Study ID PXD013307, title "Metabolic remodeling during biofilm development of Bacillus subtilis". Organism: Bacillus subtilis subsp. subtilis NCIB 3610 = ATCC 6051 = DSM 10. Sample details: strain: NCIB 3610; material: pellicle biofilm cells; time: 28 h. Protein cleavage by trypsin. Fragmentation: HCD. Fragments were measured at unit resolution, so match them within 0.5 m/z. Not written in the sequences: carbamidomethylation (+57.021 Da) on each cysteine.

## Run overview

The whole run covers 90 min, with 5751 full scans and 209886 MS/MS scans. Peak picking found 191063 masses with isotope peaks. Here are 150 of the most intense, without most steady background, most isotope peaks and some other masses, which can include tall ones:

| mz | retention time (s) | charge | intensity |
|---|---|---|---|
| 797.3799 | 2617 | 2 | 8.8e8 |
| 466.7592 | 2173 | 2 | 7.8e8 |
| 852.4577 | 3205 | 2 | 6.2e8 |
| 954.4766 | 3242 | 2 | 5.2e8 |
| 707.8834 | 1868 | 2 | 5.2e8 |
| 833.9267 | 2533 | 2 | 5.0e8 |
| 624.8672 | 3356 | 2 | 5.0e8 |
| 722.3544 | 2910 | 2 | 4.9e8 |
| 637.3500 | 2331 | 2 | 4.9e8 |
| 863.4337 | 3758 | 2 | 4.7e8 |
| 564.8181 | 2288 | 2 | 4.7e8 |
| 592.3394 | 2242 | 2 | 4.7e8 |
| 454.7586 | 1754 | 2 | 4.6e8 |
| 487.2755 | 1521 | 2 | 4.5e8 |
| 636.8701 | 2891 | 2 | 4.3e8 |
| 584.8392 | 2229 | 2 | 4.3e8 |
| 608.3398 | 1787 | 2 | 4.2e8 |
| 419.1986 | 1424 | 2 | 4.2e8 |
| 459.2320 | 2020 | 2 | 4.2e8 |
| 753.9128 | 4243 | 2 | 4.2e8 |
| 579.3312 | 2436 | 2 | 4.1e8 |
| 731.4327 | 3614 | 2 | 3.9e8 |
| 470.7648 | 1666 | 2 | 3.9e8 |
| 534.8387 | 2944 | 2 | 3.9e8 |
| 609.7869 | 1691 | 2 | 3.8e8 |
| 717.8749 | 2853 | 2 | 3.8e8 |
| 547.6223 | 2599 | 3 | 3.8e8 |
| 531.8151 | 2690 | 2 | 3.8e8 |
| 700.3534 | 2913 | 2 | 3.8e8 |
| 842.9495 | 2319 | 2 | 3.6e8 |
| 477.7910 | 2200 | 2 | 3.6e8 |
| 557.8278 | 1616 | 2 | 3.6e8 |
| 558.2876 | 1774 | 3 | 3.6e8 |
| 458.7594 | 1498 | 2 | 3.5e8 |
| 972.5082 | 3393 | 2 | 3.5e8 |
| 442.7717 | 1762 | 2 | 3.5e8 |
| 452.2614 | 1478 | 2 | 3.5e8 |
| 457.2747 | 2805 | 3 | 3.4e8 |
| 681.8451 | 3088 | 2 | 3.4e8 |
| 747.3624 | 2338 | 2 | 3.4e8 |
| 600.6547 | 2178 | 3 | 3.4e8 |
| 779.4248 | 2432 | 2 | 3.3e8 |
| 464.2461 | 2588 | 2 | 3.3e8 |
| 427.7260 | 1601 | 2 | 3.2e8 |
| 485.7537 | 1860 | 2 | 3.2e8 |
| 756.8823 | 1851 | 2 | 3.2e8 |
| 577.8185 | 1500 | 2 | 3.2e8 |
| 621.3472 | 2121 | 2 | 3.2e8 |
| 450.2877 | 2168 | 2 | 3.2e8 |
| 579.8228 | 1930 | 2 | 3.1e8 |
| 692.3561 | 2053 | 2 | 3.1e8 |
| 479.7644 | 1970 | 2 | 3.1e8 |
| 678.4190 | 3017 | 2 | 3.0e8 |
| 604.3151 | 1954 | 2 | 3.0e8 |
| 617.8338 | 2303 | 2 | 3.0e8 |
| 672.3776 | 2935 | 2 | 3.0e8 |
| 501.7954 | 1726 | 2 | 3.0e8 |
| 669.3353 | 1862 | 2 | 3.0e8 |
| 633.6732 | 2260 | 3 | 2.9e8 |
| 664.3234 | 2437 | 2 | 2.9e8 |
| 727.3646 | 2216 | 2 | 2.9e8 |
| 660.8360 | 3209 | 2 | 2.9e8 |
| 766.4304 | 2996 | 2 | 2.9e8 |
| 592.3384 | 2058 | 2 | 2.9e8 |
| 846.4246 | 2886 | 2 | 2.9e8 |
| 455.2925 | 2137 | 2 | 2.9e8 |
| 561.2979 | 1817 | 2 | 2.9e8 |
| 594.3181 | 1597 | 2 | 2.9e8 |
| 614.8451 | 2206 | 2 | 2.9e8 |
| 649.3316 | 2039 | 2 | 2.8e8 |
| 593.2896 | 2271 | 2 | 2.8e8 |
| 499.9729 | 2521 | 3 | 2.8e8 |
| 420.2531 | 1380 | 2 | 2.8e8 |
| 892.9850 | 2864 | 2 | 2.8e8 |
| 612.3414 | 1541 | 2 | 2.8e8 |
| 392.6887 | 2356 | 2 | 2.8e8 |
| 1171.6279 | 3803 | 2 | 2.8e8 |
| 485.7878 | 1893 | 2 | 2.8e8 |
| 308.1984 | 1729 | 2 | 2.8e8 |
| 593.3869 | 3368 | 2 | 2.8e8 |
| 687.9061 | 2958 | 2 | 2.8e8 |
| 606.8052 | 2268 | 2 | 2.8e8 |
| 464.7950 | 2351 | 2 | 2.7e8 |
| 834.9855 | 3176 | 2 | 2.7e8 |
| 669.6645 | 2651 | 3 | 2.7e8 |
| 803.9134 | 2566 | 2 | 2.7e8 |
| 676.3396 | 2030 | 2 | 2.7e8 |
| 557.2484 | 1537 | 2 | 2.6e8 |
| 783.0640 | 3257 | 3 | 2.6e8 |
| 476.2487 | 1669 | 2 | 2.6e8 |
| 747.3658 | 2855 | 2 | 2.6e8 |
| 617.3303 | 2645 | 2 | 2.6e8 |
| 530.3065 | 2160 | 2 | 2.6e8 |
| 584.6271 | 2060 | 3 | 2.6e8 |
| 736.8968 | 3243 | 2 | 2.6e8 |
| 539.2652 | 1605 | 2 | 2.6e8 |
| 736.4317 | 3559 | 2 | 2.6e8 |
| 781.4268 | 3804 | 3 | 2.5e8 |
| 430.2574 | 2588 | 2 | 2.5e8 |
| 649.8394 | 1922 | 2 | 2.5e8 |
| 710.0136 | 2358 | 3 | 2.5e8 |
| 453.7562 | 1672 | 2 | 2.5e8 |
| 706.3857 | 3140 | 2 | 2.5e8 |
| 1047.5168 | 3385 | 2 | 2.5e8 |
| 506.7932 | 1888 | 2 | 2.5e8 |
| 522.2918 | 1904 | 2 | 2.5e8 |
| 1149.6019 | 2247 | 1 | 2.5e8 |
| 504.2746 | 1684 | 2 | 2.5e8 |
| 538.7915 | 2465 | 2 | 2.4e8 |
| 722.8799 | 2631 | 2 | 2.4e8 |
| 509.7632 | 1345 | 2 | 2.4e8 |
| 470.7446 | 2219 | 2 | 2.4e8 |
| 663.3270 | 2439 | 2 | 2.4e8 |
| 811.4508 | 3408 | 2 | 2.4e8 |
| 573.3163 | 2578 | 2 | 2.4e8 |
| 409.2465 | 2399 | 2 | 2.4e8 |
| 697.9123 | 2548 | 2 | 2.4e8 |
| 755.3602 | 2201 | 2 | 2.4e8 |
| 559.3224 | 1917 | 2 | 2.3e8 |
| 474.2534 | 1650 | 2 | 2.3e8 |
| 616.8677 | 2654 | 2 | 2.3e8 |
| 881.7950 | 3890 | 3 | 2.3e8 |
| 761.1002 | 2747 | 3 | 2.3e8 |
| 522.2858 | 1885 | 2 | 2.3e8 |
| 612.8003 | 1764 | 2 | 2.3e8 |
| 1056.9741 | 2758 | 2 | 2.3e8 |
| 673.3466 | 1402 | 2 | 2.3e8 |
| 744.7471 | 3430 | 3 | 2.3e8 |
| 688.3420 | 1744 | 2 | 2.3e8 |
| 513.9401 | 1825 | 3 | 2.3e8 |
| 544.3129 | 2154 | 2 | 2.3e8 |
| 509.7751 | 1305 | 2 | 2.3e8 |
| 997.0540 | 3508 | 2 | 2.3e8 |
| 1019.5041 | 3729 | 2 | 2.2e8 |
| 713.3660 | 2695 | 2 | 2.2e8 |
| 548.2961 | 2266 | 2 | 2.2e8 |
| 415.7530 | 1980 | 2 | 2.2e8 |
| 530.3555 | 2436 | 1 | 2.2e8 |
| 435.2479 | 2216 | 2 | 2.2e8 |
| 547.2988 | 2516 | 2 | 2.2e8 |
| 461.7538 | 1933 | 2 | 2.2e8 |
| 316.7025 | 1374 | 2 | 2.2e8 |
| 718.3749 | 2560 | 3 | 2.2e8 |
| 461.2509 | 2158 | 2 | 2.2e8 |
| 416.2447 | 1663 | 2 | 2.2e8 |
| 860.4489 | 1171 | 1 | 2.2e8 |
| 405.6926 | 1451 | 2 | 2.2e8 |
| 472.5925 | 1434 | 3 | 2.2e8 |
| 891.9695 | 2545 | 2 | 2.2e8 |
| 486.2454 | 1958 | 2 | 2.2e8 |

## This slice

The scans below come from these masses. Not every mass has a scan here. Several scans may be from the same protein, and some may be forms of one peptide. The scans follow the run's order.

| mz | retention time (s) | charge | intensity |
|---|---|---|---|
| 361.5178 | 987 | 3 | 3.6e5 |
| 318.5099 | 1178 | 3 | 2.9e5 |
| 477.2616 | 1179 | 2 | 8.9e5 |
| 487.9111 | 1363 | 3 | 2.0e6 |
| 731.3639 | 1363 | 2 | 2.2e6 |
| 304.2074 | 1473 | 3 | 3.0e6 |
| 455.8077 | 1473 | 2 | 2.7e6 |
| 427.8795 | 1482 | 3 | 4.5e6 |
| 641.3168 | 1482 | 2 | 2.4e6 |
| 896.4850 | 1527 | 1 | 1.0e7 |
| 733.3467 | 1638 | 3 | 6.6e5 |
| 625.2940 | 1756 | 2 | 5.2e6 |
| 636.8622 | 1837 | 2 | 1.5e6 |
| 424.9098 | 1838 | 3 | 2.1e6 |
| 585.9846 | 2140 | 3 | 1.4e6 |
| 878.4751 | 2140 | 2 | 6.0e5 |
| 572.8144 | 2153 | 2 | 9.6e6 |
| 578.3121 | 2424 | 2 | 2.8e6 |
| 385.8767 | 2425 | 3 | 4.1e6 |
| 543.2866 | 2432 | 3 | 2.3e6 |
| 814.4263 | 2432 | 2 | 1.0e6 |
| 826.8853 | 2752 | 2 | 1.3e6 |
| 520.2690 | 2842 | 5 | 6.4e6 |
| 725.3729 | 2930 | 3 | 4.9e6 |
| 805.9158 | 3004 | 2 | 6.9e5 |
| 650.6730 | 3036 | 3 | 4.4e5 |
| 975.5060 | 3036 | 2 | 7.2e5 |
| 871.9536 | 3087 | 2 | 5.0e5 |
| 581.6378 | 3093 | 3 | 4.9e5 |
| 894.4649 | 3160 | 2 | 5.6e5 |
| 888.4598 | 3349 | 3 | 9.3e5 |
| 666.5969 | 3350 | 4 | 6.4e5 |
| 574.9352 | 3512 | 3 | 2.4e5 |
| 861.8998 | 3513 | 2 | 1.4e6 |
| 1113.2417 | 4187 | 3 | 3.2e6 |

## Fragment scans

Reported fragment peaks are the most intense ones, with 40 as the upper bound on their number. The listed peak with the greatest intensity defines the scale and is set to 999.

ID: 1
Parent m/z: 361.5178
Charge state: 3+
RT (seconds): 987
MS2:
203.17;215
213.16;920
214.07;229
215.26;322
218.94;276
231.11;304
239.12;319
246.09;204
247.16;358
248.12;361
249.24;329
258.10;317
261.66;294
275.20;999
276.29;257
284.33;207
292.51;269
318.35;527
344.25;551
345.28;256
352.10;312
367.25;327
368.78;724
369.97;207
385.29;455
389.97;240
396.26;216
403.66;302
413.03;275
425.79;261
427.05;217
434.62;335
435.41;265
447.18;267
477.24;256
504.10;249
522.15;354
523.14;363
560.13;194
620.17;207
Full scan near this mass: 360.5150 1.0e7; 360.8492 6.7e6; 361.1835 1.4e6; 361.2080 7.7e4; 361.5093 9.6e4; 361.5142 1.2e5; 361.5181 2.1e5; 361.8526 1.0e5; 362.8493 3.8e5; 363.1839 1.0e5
Possible sequences:
1. DVMTSTLTSK - 85%
Protein: Phosphate acyltransferase (plsX, P71018)
Identified fragments:
m/z 275.20: y5 2+
m/z 318.35: b6 2+
m/z 434.62: y8 2+
m/z 447.18: b4

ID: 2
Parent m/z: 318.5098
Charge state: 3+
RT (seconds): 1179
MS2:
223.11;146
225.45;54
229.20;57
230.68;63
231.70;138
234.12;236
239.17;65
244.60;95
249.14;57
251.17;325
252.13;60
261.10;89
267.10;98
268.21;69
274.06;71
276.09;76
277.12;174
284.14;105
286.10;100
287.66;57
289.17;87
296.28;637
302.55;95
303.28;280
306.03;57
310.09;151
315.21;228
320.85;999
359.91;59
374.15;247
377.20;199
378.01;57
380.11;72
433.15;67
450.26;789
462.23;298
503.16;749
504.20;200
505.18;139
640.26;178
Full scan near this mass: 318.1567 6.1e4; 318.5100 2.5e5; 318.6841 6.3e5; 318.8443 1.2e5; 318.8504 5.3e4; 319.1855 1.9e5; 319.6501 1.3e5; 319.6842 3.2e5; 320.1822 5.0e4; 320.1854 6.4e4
Possible sequences:
1. SILHEAQR - 99%
Protein: NAD-dependent protein deacetylase (cobB, O07595)
Identified fragments:
m/z 286.10: a3 or y2-NH3
m/z 303.28: y2
m/z 320.85: y5 2+
m/z 374.15: y3
m/z 377.20: y6 2+
m/z 503.16: y4
m/z 504.20: y4 13C
m/z 640.26: y5

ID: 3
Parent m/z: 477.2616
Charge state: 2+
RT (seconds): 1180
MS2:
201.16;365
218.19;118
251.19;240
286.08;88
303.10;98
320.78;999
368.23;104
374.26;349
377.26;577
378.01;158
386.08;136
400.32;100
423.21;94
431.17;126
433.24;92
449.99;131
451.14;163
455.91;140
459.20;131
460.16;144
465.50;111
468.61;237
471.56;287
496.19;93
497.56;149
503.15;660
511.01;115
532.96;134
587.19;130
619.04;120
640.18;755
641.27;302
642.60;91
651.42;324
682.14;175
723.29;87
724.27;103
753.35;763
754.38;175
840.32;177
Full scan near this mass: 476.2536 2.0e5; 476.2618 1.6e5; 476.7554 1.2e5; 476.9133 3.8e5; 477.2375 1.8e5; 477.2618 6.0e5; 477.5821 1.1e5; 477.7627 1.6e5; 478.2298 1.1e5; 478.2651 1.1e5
Same neutral mass as scan 2, in a different charge state and at about the same time. Shared peaks include scan 2's y2, y3, y4, y5, y5 2+ and y6 2+.
Possible sequences:
1. SILHEAQR - 99%
Protein: NAD-dependent protein deacetylase (cobB, O07595)
Identified fragments:
m/z 201.16: b2
m/z 286.08: a3 or y2-NH3
m/z 303.10: y2
m/z 320.78: y5 2+
m/z 374.26: y3
m/z 377.26: y6 2+
m/z 433.24: b4-H2O
m/z 451.14: b4
m/z 503.15: y4
m/z 640.18: y5
m/z 641.27: y5 13C
m/z 651.42: b6
m/z 753.35: y6
m/z 754.38: y6 13C

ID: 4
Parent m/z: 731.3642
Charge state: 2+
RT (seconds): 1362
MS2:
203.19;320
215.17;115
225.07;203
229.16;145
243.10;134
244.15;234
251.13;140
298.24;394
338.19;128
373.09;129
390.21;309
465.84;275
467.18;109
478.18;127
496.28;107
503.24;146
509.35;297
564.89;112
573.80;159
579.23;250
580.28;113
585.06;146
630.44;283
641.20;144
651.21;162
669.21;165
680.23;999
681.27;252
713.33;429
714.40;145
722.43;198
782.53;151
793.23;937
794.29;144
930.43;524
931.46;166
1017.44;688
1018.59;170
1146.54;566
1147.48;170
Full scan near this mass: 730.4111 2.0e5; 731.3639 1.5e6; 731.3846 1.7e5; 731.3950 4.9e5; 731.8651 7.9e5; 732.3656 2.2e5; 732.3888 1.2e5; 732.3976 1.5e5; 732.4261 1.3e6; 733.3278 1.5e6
Possible sequences:
1. TTIESHLTTTSDR - 99%
Protein: Phosphate acyltransferase (plsX, P71018)
Identified fragments:
m/z 203.19: b2
m/z 298.24: b3-H2O
m/z 465.84: y8 2+
m/z 478.18: y4
m/z 509.35: y9 2+
m/z 564.89: y10-H2O 2+
m/z 573.80: y10 2+
m/z 579.23: y5
m/z 580.28: y5 13C
m/z 630.44: y11 2+
m/z 651.21: b6-H2O
m/z 669.21: b6
m/z 680.23: y6
m/z 681.27: y6 13C
m/z 722.43: precursor-H2O 2+
m/z 793.23: y7
m/z 794.29: y7 13C
m/z 930.43: y8
m/z 931.46: y8 13C
m/z 1017.44: y9
m/z 1018.59: y9 13C
m/z 1146.54: y10
m/z 1147.48: y10 13C

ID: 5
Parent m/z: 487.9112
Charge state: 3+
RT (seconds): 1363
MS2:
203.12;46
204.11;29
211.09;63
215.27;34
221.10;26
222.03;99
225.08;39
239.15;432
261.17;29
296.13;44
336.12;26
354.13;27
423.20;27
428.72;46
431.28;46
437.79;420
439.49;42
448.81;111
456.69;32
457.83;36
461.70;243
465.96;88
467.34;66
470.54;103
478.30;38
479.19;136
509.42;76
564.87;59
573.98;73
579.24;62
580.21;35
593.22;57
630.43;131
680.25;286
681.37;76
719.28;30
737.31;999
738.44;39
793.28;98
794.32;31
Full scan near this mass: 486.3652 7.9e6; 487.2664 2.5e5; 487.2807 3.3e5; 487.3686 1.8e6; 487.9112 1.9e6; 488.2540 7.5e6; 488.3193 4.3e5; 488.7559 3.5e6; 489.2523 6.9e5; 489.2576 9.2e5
The same neutral mass as scan 4, at another charge and at about the same time. The peaks in common include scan 4's y4, y5, y6, y7, y8 2+, y9 2+, y10 2+ and y11 2+.
Possible sequences:
1. TTIESHLTTTSDR - 99%
Protein: Phosphate acyltransferase (plsX, P71018)
Identified fragments:
m/z 203.12: b2
m/z 465.96: y8 2+
m/z 478.30: y4
m/z 509.42: y9 2+
m/z 573.98: y10 2+
m/z 579.24: y5
m/z 630.43: y11 2+
m/z 680.25: y6
m/z 681.37: y6 13C
m/z 793.28: y7
m/z 794.32: y7 13C

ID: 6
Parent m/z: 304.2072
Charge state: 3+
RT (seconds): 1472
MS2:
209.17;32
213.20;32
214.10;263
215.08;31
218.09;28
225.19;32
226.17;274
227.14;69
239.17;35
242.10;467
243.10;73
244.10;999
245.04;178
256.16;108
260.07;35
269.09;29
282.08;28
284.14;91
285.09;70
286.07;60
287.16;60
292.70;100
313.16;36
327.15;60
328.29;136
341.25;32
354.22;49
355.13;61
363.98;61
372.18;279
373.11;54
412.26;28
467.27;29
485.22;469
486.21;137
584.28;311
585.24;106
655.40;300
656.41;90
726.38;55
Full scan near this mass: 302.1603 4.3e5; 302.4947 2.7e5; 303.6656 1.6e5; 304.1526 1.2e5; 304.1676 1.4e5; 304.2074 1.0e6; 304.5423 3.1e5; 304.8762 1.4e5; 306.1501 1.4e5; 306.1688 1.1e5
Possible sequences:
1. LAAAVLKPK - 99%
Protein: Phosphate acyltransferase (plsX, P71018)
Identified fragments:
m/z 214.10: b5 2+
m/z 226.17: y2-H2O
m/z 244.10: y2
m/z 256.16: b3
m/z 284.14: y5-NH3 2+ or y5-H2O 2+
m/z 292.70: y5 2+
m/z 327.15: b4
m/z 328.29: y6 2+
m/z 354.22: y3-H2O
m/z 372.18: y3
m/z 373.11: y3 13C
m/z 485.22: y4
m/z 486.21: y4 13C
m/z 584.28: y5
m/z 585.24: y5 13C
m/z 655.40: y6
m/z 656.41: y6 13C
m/z 726.38: y7

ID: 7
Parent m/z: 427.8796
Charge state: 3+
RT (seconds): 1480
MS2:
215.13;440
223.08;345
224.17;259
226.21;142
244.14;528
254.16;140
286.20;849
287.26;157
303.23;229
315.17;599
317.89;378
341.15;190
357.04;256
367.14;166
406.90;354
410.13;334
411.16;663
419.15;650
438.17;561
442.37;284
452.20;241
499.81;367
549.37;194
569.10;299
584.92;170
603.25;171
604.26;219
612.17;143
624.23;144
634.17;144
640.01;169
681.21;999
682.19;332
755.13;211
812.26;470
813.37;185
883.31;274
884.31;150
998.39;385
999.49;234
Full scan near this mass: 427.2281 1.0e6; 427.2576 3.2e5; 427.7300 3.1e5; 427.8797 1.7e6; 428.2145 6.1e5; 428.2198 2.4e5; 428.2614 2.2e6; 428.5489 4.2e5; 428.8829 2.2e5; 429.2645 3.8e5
Possible sequences:
1. IAVDAMGGDHAPK - 99%
Protein: Phosphate acyltransferase (plsX, P71018)
Identified fragments:
m/z 244.14: y2
m/z 315.17: y3
m/z 341.15: y7 2+
m/z 406.90: y8 2+
m/z 442.37: y9 2+
m/z 452.20: y4
m/z 499.81: y10 2+
m/z 549.37: y11 2+
m/z 584.92: y12 2+
m/z 624.23: y6
m/z 681.21: y7
m/z 682.19: y7 13C
m/z 812.26: y8
m/z 813.37: y8 13C
m/z 883.31: y9
m/z 884.31: y9 13C
m/z 998.39: y10
m/z 999.49: y10 13C

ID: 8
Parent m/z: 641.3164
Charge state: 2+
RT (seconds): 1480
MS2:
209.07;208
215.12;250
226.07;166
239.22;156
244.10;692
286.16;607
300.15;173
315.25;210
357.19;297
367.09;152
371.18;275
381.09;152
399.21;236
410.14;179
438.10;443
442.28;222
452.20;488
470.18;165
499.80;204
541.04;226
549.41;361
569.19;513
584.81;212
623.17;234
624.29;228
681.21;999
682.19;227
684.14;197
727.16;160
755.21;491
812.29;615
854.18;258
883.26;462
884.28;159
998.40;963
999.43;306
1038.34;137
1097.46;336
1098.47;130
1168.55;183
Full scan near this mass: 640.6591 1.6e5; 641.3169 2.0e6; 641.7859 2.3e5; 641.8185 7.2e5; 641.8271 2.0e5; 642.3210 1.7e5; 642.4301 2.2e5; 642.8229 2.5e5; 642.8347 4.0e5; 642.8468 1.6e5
The same neutral mass as scan 7, in a different charge state and at about the same time. Recurring here: scan 7's y6, y7, y8, y9, y10, y10 2+, y11 2+ and y12 2+.
Possible sequences:
1. IAVDAMGGDHAPK - 99%
Protein: Phosphate acyltransferase (plsX, P71018)
Identified fragments:
m/z 226.07: y2-H2O
m/z 244.10: y2
m/z 315.25: y3
m/z 371.18: a4
m/z 381.09: b4-H2O
m/z 399.21: b4
m/z 442.28: y9 2+ or a5
m/z 452.20: y4
m/z 470.18: b5
m/z 499.80: y10 2+
m/z 549.41: y11 2+
m/z 584.81: y12 2+
m/z 624.29: y6
m/z 681.21: y7
m/z 682.19: y7 13C
m/z 812.29: y8
m/z 883.26: y9
m/z 884.28: y9 13C
m/z 998.40: y10
m/z 999.43: y10 13C
m/z 1038.34: b11
m/z 1097.46: y11
m/z 1098.47: y11 13C
m/z 1168.55: y12

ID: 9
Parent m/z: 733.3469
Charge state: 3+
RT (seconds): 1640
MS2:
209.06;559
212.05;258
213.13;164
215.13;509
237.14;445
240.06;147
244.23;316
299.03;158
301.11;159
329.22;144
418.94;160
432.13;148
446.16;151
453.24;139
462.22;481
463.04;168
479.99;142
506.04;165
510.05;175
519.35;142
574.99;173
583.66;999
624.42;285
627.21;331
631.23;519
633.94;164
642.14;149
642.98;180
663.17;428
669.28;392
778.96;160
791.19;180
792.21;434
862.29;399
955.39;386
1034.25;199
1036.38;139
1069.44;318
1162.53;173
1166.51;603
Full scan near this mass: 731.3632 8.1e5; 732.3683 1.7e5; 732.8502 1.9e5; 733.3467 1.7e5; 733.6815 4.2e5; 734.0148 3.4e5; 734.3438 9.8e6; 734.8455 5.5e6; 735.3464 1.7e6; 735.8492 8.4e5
Possible sequences:
1. HVYELHGSIQTAACPACGAR - 99%
Protein: NAD-dependent protein deacetylase (cobB, O07595)
Identified fragments:
m/z 209.06: a2
m/z 237.14: b2
m/z 418.94: b7 2+
m/z 446.16: y4-NH3 or b12 3+
m/z 462.22: b8 2+
m/z 624.42: b11-H2O 2+ or b5-H2O
m/z 631.23: y6
m/z 642.14: b5
m/z 669.28: b12 2+
m/z 778.96: y15 2+
m/z 791.19: y7
m/z 862.29: y8
m/z 1034.25: y10
m/z 1036.38: b9
m/z 1162.53: y11

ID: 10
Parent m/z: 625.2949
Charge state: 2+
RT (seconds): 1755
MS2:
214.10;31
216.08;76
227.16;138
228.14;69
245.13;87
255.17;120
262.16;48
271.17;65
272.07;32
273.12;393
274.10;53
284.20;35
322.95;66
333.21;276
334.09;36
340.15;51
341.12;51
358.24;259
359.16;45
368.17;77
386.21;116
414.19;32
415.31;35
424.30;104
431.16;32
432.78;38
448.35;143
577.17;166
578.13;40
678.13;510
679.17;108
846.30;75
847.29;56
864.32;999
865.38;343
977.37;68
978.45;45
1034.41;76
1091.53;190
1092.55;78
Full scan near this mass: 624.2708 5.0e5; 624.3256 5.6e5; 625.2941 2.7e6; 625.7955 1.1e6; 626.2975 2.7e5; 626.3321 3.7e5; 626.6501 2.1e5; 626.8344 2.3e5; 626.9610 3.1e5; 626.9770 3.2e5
Possible sequences:
1. SAGGIWTEDASR - 99%
Protein: NAD-dependent protein deacetylase (cobB, O07595)
Identified fragments:
m/z 216.08: b3
m/z 245.13: a4 or y2-NH3
m/z 255.17: b4-H2O
m/z 262.16: y2
m/z 273.12: b4
m/z 333.21: y3
m/z 358.24: a5
m/z 368.17: b5-H2O
m/z 386.21: b5
m/z 431.16: y4-NH3
m/z 432.78: y7 2+
m/z 448.35: y4
m/z 577.17: y5
m/z 578.13: y5 13C
m/z 678.13: y6
m/z 679.17: y6 13C
m/z 846.30: y7-H2O
m/z 864.32: y7
m/z 865.38: y7 13C
m/z 977.37: y8
m/z 978.45: y8 13C
m/z 1034.41: y9
m/z 1091.53: y10
m/z 1092.55: y10 13C

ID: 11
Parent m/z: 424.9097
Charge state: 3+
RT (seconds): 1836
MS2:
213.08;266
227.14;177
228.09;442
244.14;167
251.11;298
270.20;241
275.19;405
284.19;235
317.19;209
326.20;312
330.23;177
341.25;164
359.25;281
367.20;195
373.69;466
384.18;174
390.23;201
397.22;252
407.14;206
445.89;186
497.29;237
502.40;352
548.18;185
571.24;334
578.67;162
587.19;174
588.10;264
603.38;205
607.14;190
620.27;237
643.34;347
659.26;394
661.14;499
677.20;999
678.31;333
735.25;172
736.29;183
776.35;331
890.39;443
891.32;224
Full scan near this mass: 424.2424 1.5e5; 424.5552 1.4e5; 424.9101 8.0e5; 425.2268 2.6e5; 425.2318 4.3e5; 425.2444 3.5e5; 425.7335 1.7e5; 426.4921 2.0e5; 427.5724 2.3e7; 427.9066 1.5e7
Possible sequences:
1. VGLLNVGTEDKK - 99%
Protein: Phosphate acyltransferase (plsX, P71018)
Identified fragments:
m/z 270.20: b3
m/z 275.19: y2
m/z 330.23: y6-H2O 2+
m/z 390.23: y3
m/z 445.89: y8 2+
m/z 497.29: b5
m/z 502.40: y9 2+
m/z 587.19: y11 2+
m/z 620.27: y5
m/z 677.20: y6
m/z 678.31: y6 13C
m/z 776.35: y7
m/z 890.39: y8
m/z 891.32: y8 13C

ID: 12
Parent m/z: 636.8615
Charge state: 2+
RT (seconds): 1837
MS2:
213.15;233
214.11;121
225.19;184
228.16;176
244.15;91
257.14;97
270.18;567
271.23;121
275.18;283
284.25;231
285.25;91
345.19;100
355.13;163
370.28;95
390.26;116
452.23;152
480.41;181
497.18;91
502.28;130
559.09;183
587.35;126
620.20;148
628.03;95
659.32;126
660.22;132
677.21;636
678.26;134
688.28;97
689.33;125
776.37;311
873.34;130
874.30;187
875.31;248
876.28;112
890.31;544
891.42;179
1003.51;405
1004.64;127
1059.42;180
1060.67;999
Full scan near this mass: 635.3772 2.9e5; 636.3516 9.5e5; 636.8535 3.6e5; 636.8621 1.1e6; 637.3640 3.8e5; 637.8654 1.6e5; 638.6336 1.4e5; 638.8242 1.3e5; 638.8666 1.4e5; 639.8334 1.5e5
The same neutral mass as scan 11, at another charge and at about the same time. Shared peaks include scan 11's b5, y2, y3, y5, y6, y7, y8 and y11 2+.
Possible sequences:
1. VGLLNVGTEDKK - 99%
Protein: Phosphate acyltransferase (plsX, P71018)
Identified fragments:
m/z 257.14: y2-H2O
m/z 270.18: b3
m/z 275.18: y2
m/z 355.13: a4
m/z 390.26: y3
m/z 497.18: b5
m/z 502.28: y9 2+ or y4-NH3
m/z 587.35: y11 2+
m/z 620.20: y5
m/z 628.03: precursor-H2O 2+
m/z 659.32: y6-H2O
m/z 677.21: y6
m/z 678.26: y6 13C
m/z 776.37: y7
m/z 890.31: y8
m/z 891.42: y8 13C
m/z 1003.51: y9
m/z 1004.64: y9 13C

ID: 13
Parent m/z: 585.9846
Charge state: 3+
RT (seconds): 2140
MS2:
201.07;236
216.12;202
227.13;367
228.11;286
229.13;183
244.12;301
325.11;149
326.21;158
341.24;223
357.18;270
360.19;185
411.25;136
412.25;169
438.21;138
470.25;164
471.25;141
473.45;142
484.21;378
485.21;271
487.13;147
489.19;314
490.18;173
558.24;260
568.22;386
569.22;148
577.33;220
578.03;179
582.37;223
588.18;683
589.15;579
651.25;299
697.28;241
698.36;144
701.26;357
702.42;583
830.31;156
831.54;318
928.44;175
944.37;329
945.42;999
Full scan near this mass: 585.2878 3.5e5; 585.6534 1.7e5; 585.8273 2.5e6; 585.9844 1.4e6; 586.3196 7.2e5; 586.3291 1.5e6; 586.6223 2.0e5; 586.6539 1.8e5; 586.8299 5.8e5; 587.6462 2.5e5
Possible sequences:
1. QVDIFTQNIDGLHKK - 90%
Protein: NAD-dependent protein deacetylase (cobB, O07595)
Identified fragments:
m/z 325.11: b3-H2O
m/z 326.21: b3-NH3
m/z 412.25: y3
m/z 438.21: b4-H2O
m/z 577.33: y10 2+
m/z 582.37: y5
m/z 588.18: b10 2+
m/z 651.25: y11 2+
m/z 697.28: y6
m/z 698.36: y6 13C
m/z 928.44: b8-H2O

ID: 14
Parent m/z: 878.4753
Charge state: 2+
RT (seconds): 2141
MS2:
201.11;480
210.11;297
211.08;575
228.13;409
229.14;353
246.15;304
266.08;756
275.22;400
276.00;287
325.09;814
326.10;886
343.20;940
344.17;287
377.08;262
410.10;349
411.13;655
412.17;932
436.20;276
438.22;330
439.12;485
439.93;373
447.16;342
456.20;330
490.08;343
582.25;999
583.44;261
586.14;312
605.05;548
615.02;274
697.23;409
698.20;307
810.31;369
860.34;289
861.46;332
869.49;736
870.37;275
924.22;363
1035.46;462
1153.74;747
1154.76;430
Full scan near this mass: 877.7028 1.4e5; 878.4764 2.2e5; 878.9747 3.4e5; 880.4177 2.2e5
Same neutral mass as scan 13, at another charge and at about the same time. Shared peaks include scan 13's y3, y5 and y6.
Possible sequences:
1. QVDIFTQNIDGLHKK - 99%
Protein: NAD-dependent protein deacetylase (cobB, O07595)
Identified fragments:
m/z 210.11: b2-H2O
m/z 211.08: b2-NH3
m/z 228.13: b2
m/z 275.22: y2
m/z 325.09: b3-H2O
m/z 326.10: b3-NH3
m/z 343.20: b3
m/z 412.17: y3
m/z 438.22: b4-H2O
m/z 439.12: b4-NH3
m/z 456.20: b4
m/z 582.25: y5
m/z 583.44: y5 13C
m/z 586.14: b5-NH3
m/z 697.23: y6
m/z 810.31: y7
m/z 869.49: precursor-H2O 2+
m/z 924.22: y8
m/z 1153.74: y10
m/z 1154.76: y10 13C

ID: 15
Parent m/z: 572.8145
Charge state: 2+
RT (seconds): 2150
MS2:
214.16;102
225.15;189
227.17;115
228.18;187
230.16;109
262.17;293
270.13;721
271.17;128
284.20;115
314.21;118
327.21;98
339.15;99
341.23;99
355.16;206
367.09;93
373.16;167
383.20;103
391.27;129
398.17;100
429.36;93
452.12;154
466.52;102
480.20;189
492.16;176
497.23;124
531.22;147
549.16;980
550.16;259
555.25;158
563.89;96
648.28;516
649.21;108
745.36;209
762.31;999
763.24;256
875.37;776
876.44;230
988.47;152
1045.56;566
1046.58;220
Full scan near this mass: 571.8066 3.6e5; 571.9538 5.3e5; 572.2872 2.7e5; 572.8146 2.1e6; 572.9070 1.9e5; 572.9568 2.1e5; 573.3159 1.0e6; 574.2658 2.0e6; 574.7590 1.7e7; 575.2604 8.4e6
Compared with scan 11, this peptide measures about 128.09 Da lighter. The peaks in common include scan 11's b3 and b5. Moved by the same mass: that scan's y3 to 262.17 (y2 here), y5 to 492.16 (y4 here), y6 to 549.16 (y5 here), y7 to 648.28 (y6 here), y8 to 762.31 (y7 here).
Possible sequences:
1. VGLLNVGTEDK - 99%
Protein: Phosphate acyltransferase (plsX, P71018)
Identified fragments:
m/z 262.17: y2
m/z 270.13: b3
m/z 355.16: a4
m/z 373.16: y3-H2O
m/z 383.20: b4
m/z 391.27: y3
m/z 480.20: b5-NH3
m/z 492.16: y4
m/z 497.23: b5
m/z 531.22: y5-H2O
m/z 549.16: y5
m/z 550.16: y5 13C
m/z 563.89: precursor-H2O 2+
m/z 648.28: y6
m/z 649.21: y6 13C
m/z 762.31: y7
m/z 763.24: y7 13C
m/z 875.37: y8
m/z 876.44: y8 13C
m/z 988.47: y9
m/z 1045.56: y10
m/z 1046.58: y10 13C

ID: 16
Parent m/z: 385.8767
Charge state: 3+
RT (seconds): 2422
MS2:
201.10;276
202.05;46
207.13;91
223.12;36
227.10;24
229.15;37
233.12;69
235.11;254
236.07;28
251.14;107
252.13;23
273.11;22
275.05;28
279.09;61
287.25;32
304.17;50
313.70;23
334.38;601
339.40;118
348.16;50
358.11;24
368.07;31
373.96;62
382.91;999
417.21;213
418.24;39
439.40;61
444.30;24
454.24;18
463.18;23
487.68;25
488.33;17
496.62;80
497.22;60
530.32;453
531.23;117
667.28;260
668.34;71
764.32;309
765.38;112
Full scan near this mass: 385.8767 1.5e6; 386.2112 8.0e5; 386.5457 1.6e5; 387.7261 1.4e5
Possible sequences:
1. YDLPHLLER - 99%
Protein: NAD-dependent protein deacetylase (cobB, O07595)
Identified fragments:
m/z 251.14: a2
m/z 279.09: b2
m/z 304.17: y2
m/z 313.70: b5 2+
m/z 334.38: y5 2+
m/z 382.91: y6 2+
m/z 417.21: y3
m/z 418.24: y3 13C
m/z 439.40: y7 2+
m/z 496.62: y8 2+
m/z 530.32: y4
m/z 531.23: y4 13C
m/z 667.28: y5
m/z 668.34: y5 13C
m/z 764.32: y6
m/z 765.38: y6 13C

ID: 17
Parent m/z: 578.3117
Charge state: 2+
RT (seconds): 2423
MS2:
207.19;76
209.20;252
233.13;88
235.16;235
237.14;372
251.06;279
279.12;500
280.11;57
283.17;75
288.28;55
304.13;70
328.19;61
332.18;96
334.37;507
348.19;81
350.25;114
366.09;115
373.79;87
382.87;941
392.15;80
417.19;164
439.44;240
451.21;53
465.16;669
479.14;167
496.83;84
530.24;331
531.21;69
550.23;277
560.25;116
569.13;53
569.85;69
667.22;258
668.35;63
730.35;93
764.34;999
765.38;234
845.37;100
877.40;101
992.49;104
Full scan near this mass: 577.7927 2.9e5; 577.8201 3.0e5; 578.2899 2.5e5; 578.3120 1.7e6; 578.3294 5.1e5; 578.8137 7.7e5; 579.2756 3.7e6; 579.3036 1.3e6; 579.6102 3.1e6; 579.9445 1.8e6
Same neutral mass as scan 16, in a different charge state and at about the same time. Recurring here: that scan's y3, y4, y5, y5 2+, y6, y6 2+, y7 2+ and y8 2+.
Possible sequences:
1. YDLPHLLER - 99%
Protein: NAD-dependent protein deacetylase (cobB, O07595)
Identified fragments:
m/z 251.06: a2
m/z 279.12: b2
m/z 304.13: y2
m/z 334.37: y5 2+
m/z 373.79: y6-H2O 2+
m/z 382.87: y6 2+
m/z 392.15: b3
m/z 417.19: y3
m/z 439.44: y7 2+
m/z 496.83: y8 2+
m/z 530.24: y4
m/z 531.21: y4 13C
m/z 569.13: precursor-H2O 2+
m/z 667.22: y5
m/z 668.35: y5 13C
m/z 764.34: y6
m/z 765.38: y6 13C
m/z 877.40: y7
m/z 992.49: y8

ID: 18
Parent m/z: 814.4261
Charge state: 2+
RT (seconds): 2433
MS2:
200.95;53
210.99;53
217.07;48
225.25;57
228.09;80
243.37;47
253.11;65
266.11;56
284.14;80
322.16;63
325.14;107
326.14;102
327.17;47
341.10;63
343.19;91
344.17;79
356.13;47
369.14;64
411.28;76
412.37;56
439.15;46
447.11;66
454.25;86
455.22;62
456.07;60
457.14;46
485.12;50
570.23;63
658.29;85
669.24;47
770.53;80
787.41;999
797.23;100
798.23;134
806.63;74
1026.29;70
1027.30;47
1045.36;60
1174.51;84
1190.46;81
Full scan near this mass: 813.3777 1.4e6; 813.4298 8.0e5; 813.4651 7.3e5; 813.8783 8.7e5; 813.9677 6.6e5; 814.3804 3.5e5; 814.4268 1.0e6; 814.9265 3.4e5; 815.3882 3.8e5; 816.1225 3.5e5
Relative to scan 14, this peptide measures about 128.10 Da lighter. Recurring here: that scan's b2 and b3. Moved by the same mass: that scan's y3 to 284.14 (y2 here), y5 to 454.25 (y4 here).
Possible sequences:
1. QVDIFTQNIDGLHK - 90%
Protein: NAD-dependent protein deacetylase (cobB, O07595)
Identified fragments:
m/z 210.99: b2-NH3
m/z 228.09: b2
m/z 266.11: y2-H2O
m/z 284.14: y2
m/z 325.14: b3-H2O
m/z 343.19: b3
m/z 439.15: b4-NH3
m/z 454.25: y4
m/z 1174.51: b10

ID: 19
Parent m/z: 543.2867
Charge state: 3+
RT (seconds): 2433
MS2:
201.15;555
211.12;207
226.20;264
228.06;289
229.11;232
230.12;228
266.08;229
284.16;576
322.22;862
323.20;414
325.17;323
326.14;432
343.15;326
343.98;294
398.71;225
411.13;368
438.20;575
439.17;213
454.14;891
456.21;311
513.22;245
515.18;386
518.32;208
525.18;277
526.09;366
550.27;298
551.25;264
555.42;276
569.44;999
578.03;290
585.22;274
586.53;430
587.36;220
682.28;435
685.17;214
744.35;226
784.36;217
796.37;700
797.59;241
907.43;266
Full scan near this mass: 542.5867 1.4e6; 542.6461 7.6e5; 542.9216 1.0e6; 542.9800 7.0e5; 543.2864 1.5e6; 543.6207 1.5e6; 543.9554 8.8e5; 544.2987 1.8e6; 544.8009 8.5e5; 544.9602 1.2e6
Same neutral mass as scan 18, at another charge and at about the same time. The peaks in common include scan 18's b2, b3, y2 and y4.
Possible sequences:
1. QVDIFTQNIDGLHK - 99%
Protein: NAD-dependent protein deacetylase (cobB, O07595)
Identified fragments:
m/z 211.12: b2-NH3
m/z 228.06: b2
m/z 266.08: y2-H2O or y7 3+
m/z 284.16: y2
m/z 326.14: b3-NH3
m/z 343.15: b3
m/z 398.71: y7 2+
m/z 438.20: b4-H2O
m/z 454.14: y4
m/z 456.21: b4
m/z 513.22: y9 2+
m/z 569.44: y5
m/z 585.22: b5-H2O
m/z 586.53: y10 2+
m/z 682.28: y6
m/z 796.37: y7
m/z 907.43: y8-NH3

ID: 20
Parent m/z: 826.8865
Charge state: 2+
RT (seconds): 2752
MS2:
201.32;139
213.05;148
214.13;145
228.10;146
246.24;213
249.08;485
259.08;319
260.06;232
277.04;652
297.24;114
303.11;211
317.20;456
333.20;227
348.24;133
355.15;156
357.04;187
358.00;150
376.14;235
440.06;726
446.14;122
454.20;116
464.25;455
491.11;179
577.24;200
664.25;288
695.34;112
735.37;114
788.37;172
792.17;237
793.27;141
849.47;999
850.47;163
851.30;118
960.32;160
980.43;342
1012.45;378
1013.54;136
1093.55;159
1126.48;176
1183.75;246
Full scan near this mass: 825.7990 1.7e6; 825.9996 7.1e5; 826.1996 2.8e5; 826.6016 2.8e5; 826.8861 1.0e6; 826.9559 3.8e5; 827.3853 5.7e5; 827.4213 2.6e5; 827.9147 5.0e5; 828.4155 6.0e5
Possible sequences:
1. M(ox)EYSNYGGASLFGLK - 99%
Protein: Phosphate acyltransferase (plsX, P71018)
Identified fragments:
m/z 249.08: a2
m/z 259.08: b2-H2O
m/z 277.04: b2
m/z 317.20: y3
m/z 440.06: b3
m/z 446.14: y4-H2O
m/z 464.25: y4
m/z 577.24: y5
m/z 664.25: y6
m/z 735.37: y7
m/z 849.47: y9
m/z 850.47: y9 13C
m/z 1012.45: y10
m/z 1013.54: y10 13C
m/z 1126.48: y11

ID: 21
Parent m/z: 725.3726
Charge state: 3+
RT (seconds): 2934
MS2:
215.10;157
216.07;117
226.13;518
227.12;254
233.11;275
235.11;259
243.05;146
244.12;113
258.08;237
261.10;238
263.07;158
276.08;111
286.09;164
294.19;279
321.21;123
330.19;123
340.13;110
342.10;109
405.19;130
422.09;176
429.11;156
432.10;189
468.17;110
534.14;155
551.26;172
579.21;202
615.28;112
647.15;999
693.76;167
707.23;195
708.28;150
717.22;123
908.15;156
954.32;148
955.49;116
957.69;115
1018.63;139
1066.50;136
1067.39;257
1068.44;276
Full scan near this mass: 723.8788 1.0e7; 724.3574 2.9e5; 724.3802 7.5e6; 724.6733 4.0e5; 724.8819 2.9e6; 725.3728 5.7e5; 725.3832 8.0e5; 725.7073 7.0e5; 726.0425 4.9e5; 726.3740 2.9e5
Possible sequences:
1. EMVSQNVAALIQEEVKEEK - 90%
Protein: Phosphate acyltransferase (plsX, P71018)
Identified fragments:
m/z 233.11: a2
m/z 243.05: b2-H2O
m/z 261.10: b2
m/z 276.08: y2
m/z 342.10: b3-H2O
m/z 405.19: y3
m/z 429.11: b4-H2O
m/z 534.14: y14 3+
m/z 579.21: b11 2+
m/z 615.28: y5-NH3
m/z 693.76: y12 2+
m/z 707.23: b13 2+
m/z 908.15: y16 2+
m/z 957.69: y17 2+
m/z 1018.63: y8

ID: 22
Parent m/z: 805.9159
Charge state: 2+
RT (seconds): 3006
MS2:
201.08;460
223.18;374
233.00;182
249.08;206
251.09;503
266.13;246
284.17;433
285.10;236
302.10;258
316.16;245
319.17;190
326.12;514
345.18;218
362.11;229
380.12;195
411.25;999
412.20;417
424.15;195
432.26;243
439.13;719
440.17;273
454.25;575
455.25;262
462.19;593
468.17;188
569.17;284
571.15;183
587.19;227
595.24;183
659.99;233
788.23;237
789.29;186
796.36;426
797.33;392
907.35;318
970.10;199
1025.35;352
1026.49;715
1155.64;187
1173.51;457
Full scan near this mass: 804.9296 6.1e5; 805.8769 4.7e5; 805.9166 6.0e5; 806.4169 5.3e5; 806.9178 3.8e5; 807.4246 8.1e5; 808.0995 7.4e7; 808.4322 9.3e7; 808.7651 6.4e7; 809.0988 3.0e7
Against scan 18, this peptide measures about 17.02 Da lighter. Shared peaks include scan 18's y2 and y4. Shifted by that mass: that scan's b3 to 326.12.
Possible sequences:
1. (pyro)-QVDIFTQNIDGLHK - 99%
Protein: NAD-dependent protein deacetylase (cobB, O07595)
Identified fragments:
m/z 266.13: y2-H2O
m/z 284.17: y2
m/z 326.12: b3
m/z 380.12: y3-NH3
m/z 411.25: a4
m/z 439.13: b4
m/z 440.17: b4 13C
m/z 454.25: y4
m/z 569.17: y5 or b5-NH3
m/z 587.19: y10 2+
m/z 796.36: y7
m/z 1025.35: y9
m/z 1155.64: y10-NH3

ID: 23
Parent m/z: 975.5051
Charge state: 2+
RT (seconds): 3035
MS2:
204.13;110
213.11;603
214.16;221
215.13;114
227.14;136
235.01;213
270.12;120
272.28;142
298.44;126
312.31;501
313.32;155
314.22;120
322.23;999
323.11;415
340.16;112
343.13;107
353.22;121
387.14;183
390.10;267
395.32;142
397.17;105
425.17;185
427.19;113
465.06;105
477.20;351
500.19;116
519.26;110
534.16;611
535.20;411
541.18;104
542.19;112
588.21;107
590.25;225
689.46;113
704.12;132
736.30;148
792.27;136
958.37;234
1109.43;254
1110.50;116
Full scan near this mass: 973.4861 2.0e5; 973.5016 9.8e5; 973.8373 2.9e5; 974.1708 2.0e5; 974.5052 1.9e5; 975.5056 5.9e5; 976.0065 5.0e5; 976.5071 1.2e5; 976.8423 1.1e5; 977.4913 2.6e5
Possible sequences:
1. IVVLTGAGMSTESGIPDFR - 90%
Protein: NAD-dependent protein deacetylase (cobB, O07595)
Identified fragments:
m/z 213.11: b2
m/z 312.31: b3
m/z 322.23: y2
m/z 397.17: a4
m/z 425.17: b4
m/z 534.16: y4
m/z 704.12: y6

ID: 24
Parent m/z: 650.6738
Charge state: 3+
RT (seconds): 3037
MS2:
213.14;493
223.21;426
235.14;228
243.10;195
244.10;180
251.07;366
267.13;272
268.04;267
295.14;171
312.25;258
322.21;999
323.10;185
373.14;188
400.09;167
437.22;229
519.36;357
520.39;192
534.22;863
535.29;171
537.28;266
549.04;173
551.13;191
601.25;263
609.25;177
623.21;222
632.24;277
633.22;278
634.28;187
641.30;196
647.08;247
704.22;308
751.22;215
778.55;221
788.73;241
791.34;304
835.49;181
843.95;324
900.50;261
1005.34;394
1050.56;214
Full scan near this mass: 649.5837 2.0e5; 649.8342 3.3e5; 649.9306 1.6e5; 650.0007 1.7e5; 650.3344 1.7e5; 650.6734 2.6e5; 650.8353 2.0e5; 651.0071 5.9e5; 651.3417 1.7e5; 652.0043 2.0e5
The same neutral mass as scan 23, at another charge and at about the same time. Shared peaks include that scan's b2, b3, y2, y4 and y6.
Possible sequences:
1. IVVLTGAGMSTESGIPDFR - 90%
Protein: NAD-dependent protein deacetylase (cobB, O07595)
Identified fragments:
m/z 213.14: b2
m/z 312.25: b3
m/z 322.21: y2
m/z 437.22: y3
m/z 534.22: y4
m/z 535.29: y4 13C
m/z 704.22: y6
m/z 791.34: y7

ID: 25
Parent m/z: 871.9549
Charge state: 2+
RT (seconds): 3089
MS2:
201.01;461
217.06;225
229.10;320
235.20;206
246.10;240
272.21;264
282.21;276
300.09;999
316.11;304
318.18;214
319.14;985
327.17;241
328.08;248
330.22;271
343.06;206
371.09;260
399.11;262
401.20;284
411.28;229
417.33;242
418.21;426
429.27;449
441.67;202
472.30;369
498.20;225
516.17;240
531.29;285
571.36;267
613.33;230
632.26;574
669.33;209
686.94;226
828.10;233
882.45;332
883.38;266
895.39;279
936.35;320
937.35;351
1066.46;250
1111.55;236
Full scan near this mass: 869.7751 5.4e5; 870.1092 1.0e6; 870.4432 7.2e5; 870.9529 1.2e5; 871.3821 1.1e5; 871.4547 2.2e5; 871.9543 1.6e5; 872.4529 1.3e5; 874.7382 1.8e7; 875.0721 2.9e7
Possible sequences:
1. GIEAFDDLHITLVGDK - 99%
Protein: Phosphate acyltransferase (plsX, P71018)
Identified fragments:
m/z 272.21: a3
m/z 282.21: b3-H2O
m/z 300.09: b3
m/z 319.14: y3
m/z 343.06: a4
m/z 371.09: b4
m/z 401.20: y4-NH3
m/z 418.21: y4
m/z 441.67: y8 2+
m/z 498.20: y9 2+
m/z 531.29: y5
m/z 613.33: y11 2+
m/z 632.26: y6
m/z 686.94: y12 2+
m/z 882.45: y8
m/z 1111.55: b10

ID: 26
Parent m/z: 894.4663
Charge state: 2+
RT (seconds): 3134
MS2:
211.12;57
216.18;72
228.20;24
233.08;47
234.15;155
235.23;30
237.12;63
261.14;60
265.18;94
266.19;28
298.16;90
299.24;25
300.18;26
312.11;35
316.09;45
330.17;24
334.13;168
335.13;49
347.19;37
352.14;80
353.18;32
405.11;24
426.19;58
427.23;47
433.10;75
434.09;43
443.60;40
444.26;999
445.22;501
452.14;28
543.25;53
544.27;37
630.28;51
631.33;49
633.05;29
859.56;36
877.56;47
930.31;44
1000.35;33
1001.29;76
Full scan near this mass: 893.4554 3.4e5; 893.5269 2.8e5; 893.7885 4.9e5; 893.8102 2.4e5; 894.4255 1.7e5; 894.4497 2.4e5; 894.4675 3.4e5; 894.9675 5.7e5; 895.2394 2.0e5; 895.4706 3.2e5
Possible sequences:
1. EMVSQNVAALIQEEVK - 90%
Protein: Phosphate acyltransferase (plsX, P71018)
Identified fragments:
m/z 228.20: y2-H2O
m/z 233.08: a2
m/z 261.14: b2
m/z 859.56: b8
m/z 930.31: b9

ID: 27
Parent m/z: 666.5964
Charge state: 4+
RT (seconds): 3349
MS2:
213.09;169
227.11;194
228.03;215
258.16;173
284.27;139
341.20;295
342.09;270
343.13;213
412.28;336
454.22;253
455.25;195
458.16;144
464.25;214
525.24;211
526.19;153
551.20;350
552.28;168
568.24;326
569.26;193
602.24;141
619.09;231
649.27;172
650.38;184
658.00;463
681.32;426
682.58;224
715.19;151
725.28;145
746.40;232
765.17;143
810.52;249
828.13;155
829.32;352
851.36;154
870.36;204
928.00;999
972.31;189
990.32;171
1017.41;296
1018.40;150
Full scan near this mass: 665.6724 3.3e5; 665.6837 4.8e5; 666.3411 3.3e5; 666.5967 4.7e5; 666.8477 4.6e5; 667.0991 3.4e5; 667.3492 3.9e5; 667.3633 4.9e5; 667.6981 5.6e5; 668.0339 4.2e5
Possible sequences:
1. KVIINLEPTYCDSLFDMVIHQK - 99%
Protein: NAD-dependent protein deacetylase (cobB, O07595)
Identified fragments:
m/z 228.03: b2
m/z 341.20: b3
m/z 412.28: y3
m/z 454.22: b4
m/z 525.24: y4
m/z 551.20: b5-NH3
m/z 552.28: b5-NH3 13C
m/z 568.24: b5
m/z 681.32: b6
m/z 810.52: b7
m/z 870.36: y7
m/z 1017.41: y8
m/z 1018.40: y8 13C

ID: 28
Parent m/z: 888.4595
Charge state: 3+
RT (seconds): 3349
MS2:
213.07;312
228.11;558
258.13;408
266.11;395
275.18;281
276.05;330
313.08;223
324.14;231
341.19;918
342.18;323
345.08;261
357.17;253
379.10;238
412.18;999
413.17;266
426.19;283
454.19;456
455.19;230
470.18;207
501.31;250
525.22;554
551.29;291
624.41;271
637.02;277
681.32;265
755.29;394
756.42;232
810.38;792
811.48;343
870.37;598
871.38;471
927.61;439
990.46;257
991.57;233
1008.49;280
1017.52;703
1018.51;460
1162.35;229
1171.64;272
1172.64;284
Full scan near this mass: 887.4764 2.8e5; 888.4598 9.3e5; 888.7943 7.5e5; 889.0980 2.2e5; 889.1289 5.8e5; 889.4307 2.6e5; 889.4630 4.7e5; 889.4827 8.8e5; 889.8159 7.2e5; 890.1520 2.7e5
The same neutral mass as scan 27, in a different charge state and at about the same time. The peaks in common include scan 27's b2, b3, b6, b7, y3, y4, y7 and y8.
Possible sequences:
1. KVIINLEPTYCDSLFDMVIHQK - 99%
Protein: NAD-dependent protein deacetylase (cobB, O07595)
Identified fragments:
m/z 228.11: b2
m/z 258.13: y2-NH3
m/z 275.18: y2
m/z 313.08: y5 2+ or a3
m/z 324.14: b3-NH3
m/z 341.19: b3
m/z 412.18: y3
m/z 413.17: y3 13C
m/z 426.19: a4
m/z 454.19: b4 or b8 2+
m/z 525.22: y4
m/z 551.29: b5-NH3
m/z 624.41: y5
m/z 681.32: b6
m/z 755.29: y6
m/z 756.42: y6 13C
m/z 810.38: b7
m/z 811.48: b7 13C
m/z 870.37: y7
m/z 927.61: y15 2+
m/z 990.46: b9-H2O
m/z 1008.49: b9
m/z 1017.52: y8
m/z 1018.51: y8 13C
m/z 1162.35: y19 2+
m/z 1171.64: b10

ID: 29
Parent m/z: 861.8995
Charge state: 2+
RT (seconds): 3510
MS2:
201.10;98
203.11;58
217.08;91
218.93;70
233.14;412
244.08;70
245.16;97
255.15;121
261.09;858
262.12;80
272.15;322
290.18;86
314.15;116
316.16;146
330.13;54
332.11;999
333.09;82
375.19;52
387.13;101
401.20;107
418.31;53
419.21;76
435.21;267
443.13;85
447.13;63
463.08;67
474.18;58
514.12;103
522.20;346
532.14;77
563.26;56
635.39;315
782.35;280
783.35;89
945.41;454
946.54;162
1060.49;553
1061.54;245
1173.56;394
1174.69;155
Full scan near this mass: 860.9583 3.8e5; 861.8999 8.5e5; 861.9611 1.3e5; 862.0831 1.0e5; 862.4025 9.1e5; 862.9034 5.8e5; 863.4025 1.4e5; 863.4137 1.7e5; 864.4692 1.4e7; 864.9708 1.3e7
Possible sequences:
1. MEAMSLDYFLSYPR - 99%
Protein: NAD-dependent protein deacetylase (cobB, O07595)
Identified fragments:
m/z 233.14: a2
m/z 244.08: b2-NH3
m/z 255.15: y2-NH3
m/z 261.09: b2
m/z 272.15: y2
m/z 314.15: b3-H2O
m/z 332.11: b3
m/z 418.31: y3-NH3
m/z 435.21: y3
m/z 463.08: b4
m/z 522.20: y4
m/z 532.14: b5-H2O
m/z 635.39: y5
m/z 782.35: y6
m/z 783.35: y6 13C
m/z 945.41: y7
m/z 946.54: y7 13C
m/z 1060.49: y8
m/z 1061.54: y8 13C
m/z 1173.56: y9
m/z 1174.69: y9 13C

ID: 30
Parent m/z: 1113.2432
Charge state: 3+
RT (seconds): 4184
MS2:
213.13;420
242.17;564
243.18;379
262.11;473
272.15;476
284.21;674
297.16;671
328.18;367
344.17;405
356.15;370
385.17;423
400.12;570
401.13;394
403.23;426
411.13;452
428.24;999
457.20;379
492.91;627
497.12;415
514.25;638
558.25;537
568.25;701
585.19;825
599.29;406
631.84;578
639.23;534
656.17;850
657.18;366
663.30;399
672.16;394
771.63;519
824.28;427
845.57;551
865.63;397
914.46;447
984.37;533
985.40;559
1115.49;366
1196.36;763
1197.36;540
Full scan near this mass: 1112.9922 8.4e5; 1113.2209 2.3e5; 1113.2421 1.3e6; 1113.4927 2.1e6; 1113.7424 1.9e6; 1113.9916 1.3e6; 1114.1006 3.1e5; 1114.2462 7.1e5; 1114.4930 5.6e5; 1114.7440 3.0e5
Possible sequences: not identified

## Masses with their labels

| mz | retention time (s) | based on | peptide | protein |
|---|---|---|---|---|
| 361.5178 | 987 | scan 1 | DVMTSTLTSK | plsX |
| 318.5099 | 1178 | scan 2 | SILHEAQR | cobB |
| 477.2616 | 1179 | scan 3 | SILHEAQR | cobB |
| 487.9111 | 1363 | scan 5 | TTIESHLTTTSDR | plsX |
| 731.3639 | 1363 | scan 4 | TTIESHLTTTSDR | plsX |
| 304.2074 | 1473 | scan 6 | LAAAVLKPK | plsX |
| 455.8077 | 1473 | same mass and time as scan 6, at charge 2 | LAAAVLKPK | plsX |
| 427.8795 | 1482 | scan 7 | IAVDAMGGDHAPK | plsX |
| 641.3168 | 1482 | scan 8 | IAVDAMGGDHAPK | plsX |
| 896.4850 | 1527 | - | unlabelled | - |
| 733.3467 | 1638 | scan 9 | HVYELHGSIQTAACPACGAR | cobB |
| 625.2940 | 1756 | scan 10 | SAGGIWTEDASR | cobB |
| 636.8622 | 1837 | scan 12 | VGLLNVGTEDKK | plsX |
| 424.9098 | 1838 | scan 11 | VGLLNVGTEDKK | plsX |
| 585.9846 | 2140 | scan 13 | QVDIFTQNIDGLHKK | cobB |
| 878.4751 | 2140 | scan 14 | QVDIFTQNIDGLHKK | cobB |
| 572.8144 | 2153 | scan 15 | VGLLNVGTEDK | plsX |
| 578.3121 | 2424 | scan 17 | YDLPHLLER | cobB |
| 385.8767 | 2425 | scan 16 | YDLPHLLER | cobB |
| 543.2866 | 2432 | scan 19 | QVDIFTQNIDGLHK | cobB |
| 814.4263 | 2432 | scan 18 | QVDIFTQNIDGLHK | cobB |
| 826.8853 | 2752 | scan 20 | M(ox)EYSNYGGASLFGLK | plsX |
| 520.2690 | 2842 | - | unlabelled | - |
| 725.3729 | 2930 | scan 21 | EMVSQNVAALIQEEVKEEK | plsX |
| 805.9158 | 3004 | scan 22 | (pyro)-QVDIFTQNIDGLHK | cobB |
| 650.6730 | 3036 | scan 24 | IVVLTGAGMSTESGIPDFR | cobB |
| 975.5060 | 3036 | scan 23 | IVVLTGAGMSTESGIPDFR | cobB |
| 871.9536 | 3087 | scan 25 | GIEAFDDLHITLVGDK | plsX |
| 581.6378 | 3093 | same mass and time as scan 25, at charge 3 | GIEAFDDLHITLVGDK | plsX |
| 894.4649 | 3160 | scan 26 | EMVSQNVAALIQEEVK | plsX |
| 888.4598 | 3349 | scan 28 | KVIINLEPTYCDSLFDMVIHQK | cobB |
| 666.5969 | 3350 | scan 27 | KVIINLEPTYCDSLFDMVIHQK | cobB |
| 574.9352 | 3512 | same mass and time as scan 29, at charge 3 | MEAMSLDYFLSYPR | cobB |
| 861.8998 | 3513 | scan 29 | MEAMSLDYFLSYPR | cobB |
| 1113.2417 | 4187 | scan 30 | unlabelled | - |

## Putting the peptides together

- Scans 1, 4, 5, 6, 7, 8, 11, 12, 15, 20, 21, 25 and 26: 10 peptides of Phosphate acyltransferase (plsX, P71018). These scans cover residues 3-15, 24-52, 173-184, 248-266, 274-288 and 312-330 of its 333 residues.
- Scans 2, 3, 9, 10, 13, 14, 16, 17, 18, 19, 22, 23, 24, 27, 28 and 29: 9 peptides of NAD-dependent protein deacetylase (cobB, O07595). These scans cover residues 6-58, 94-108, 113-141 and 214-235 of its 247 residues.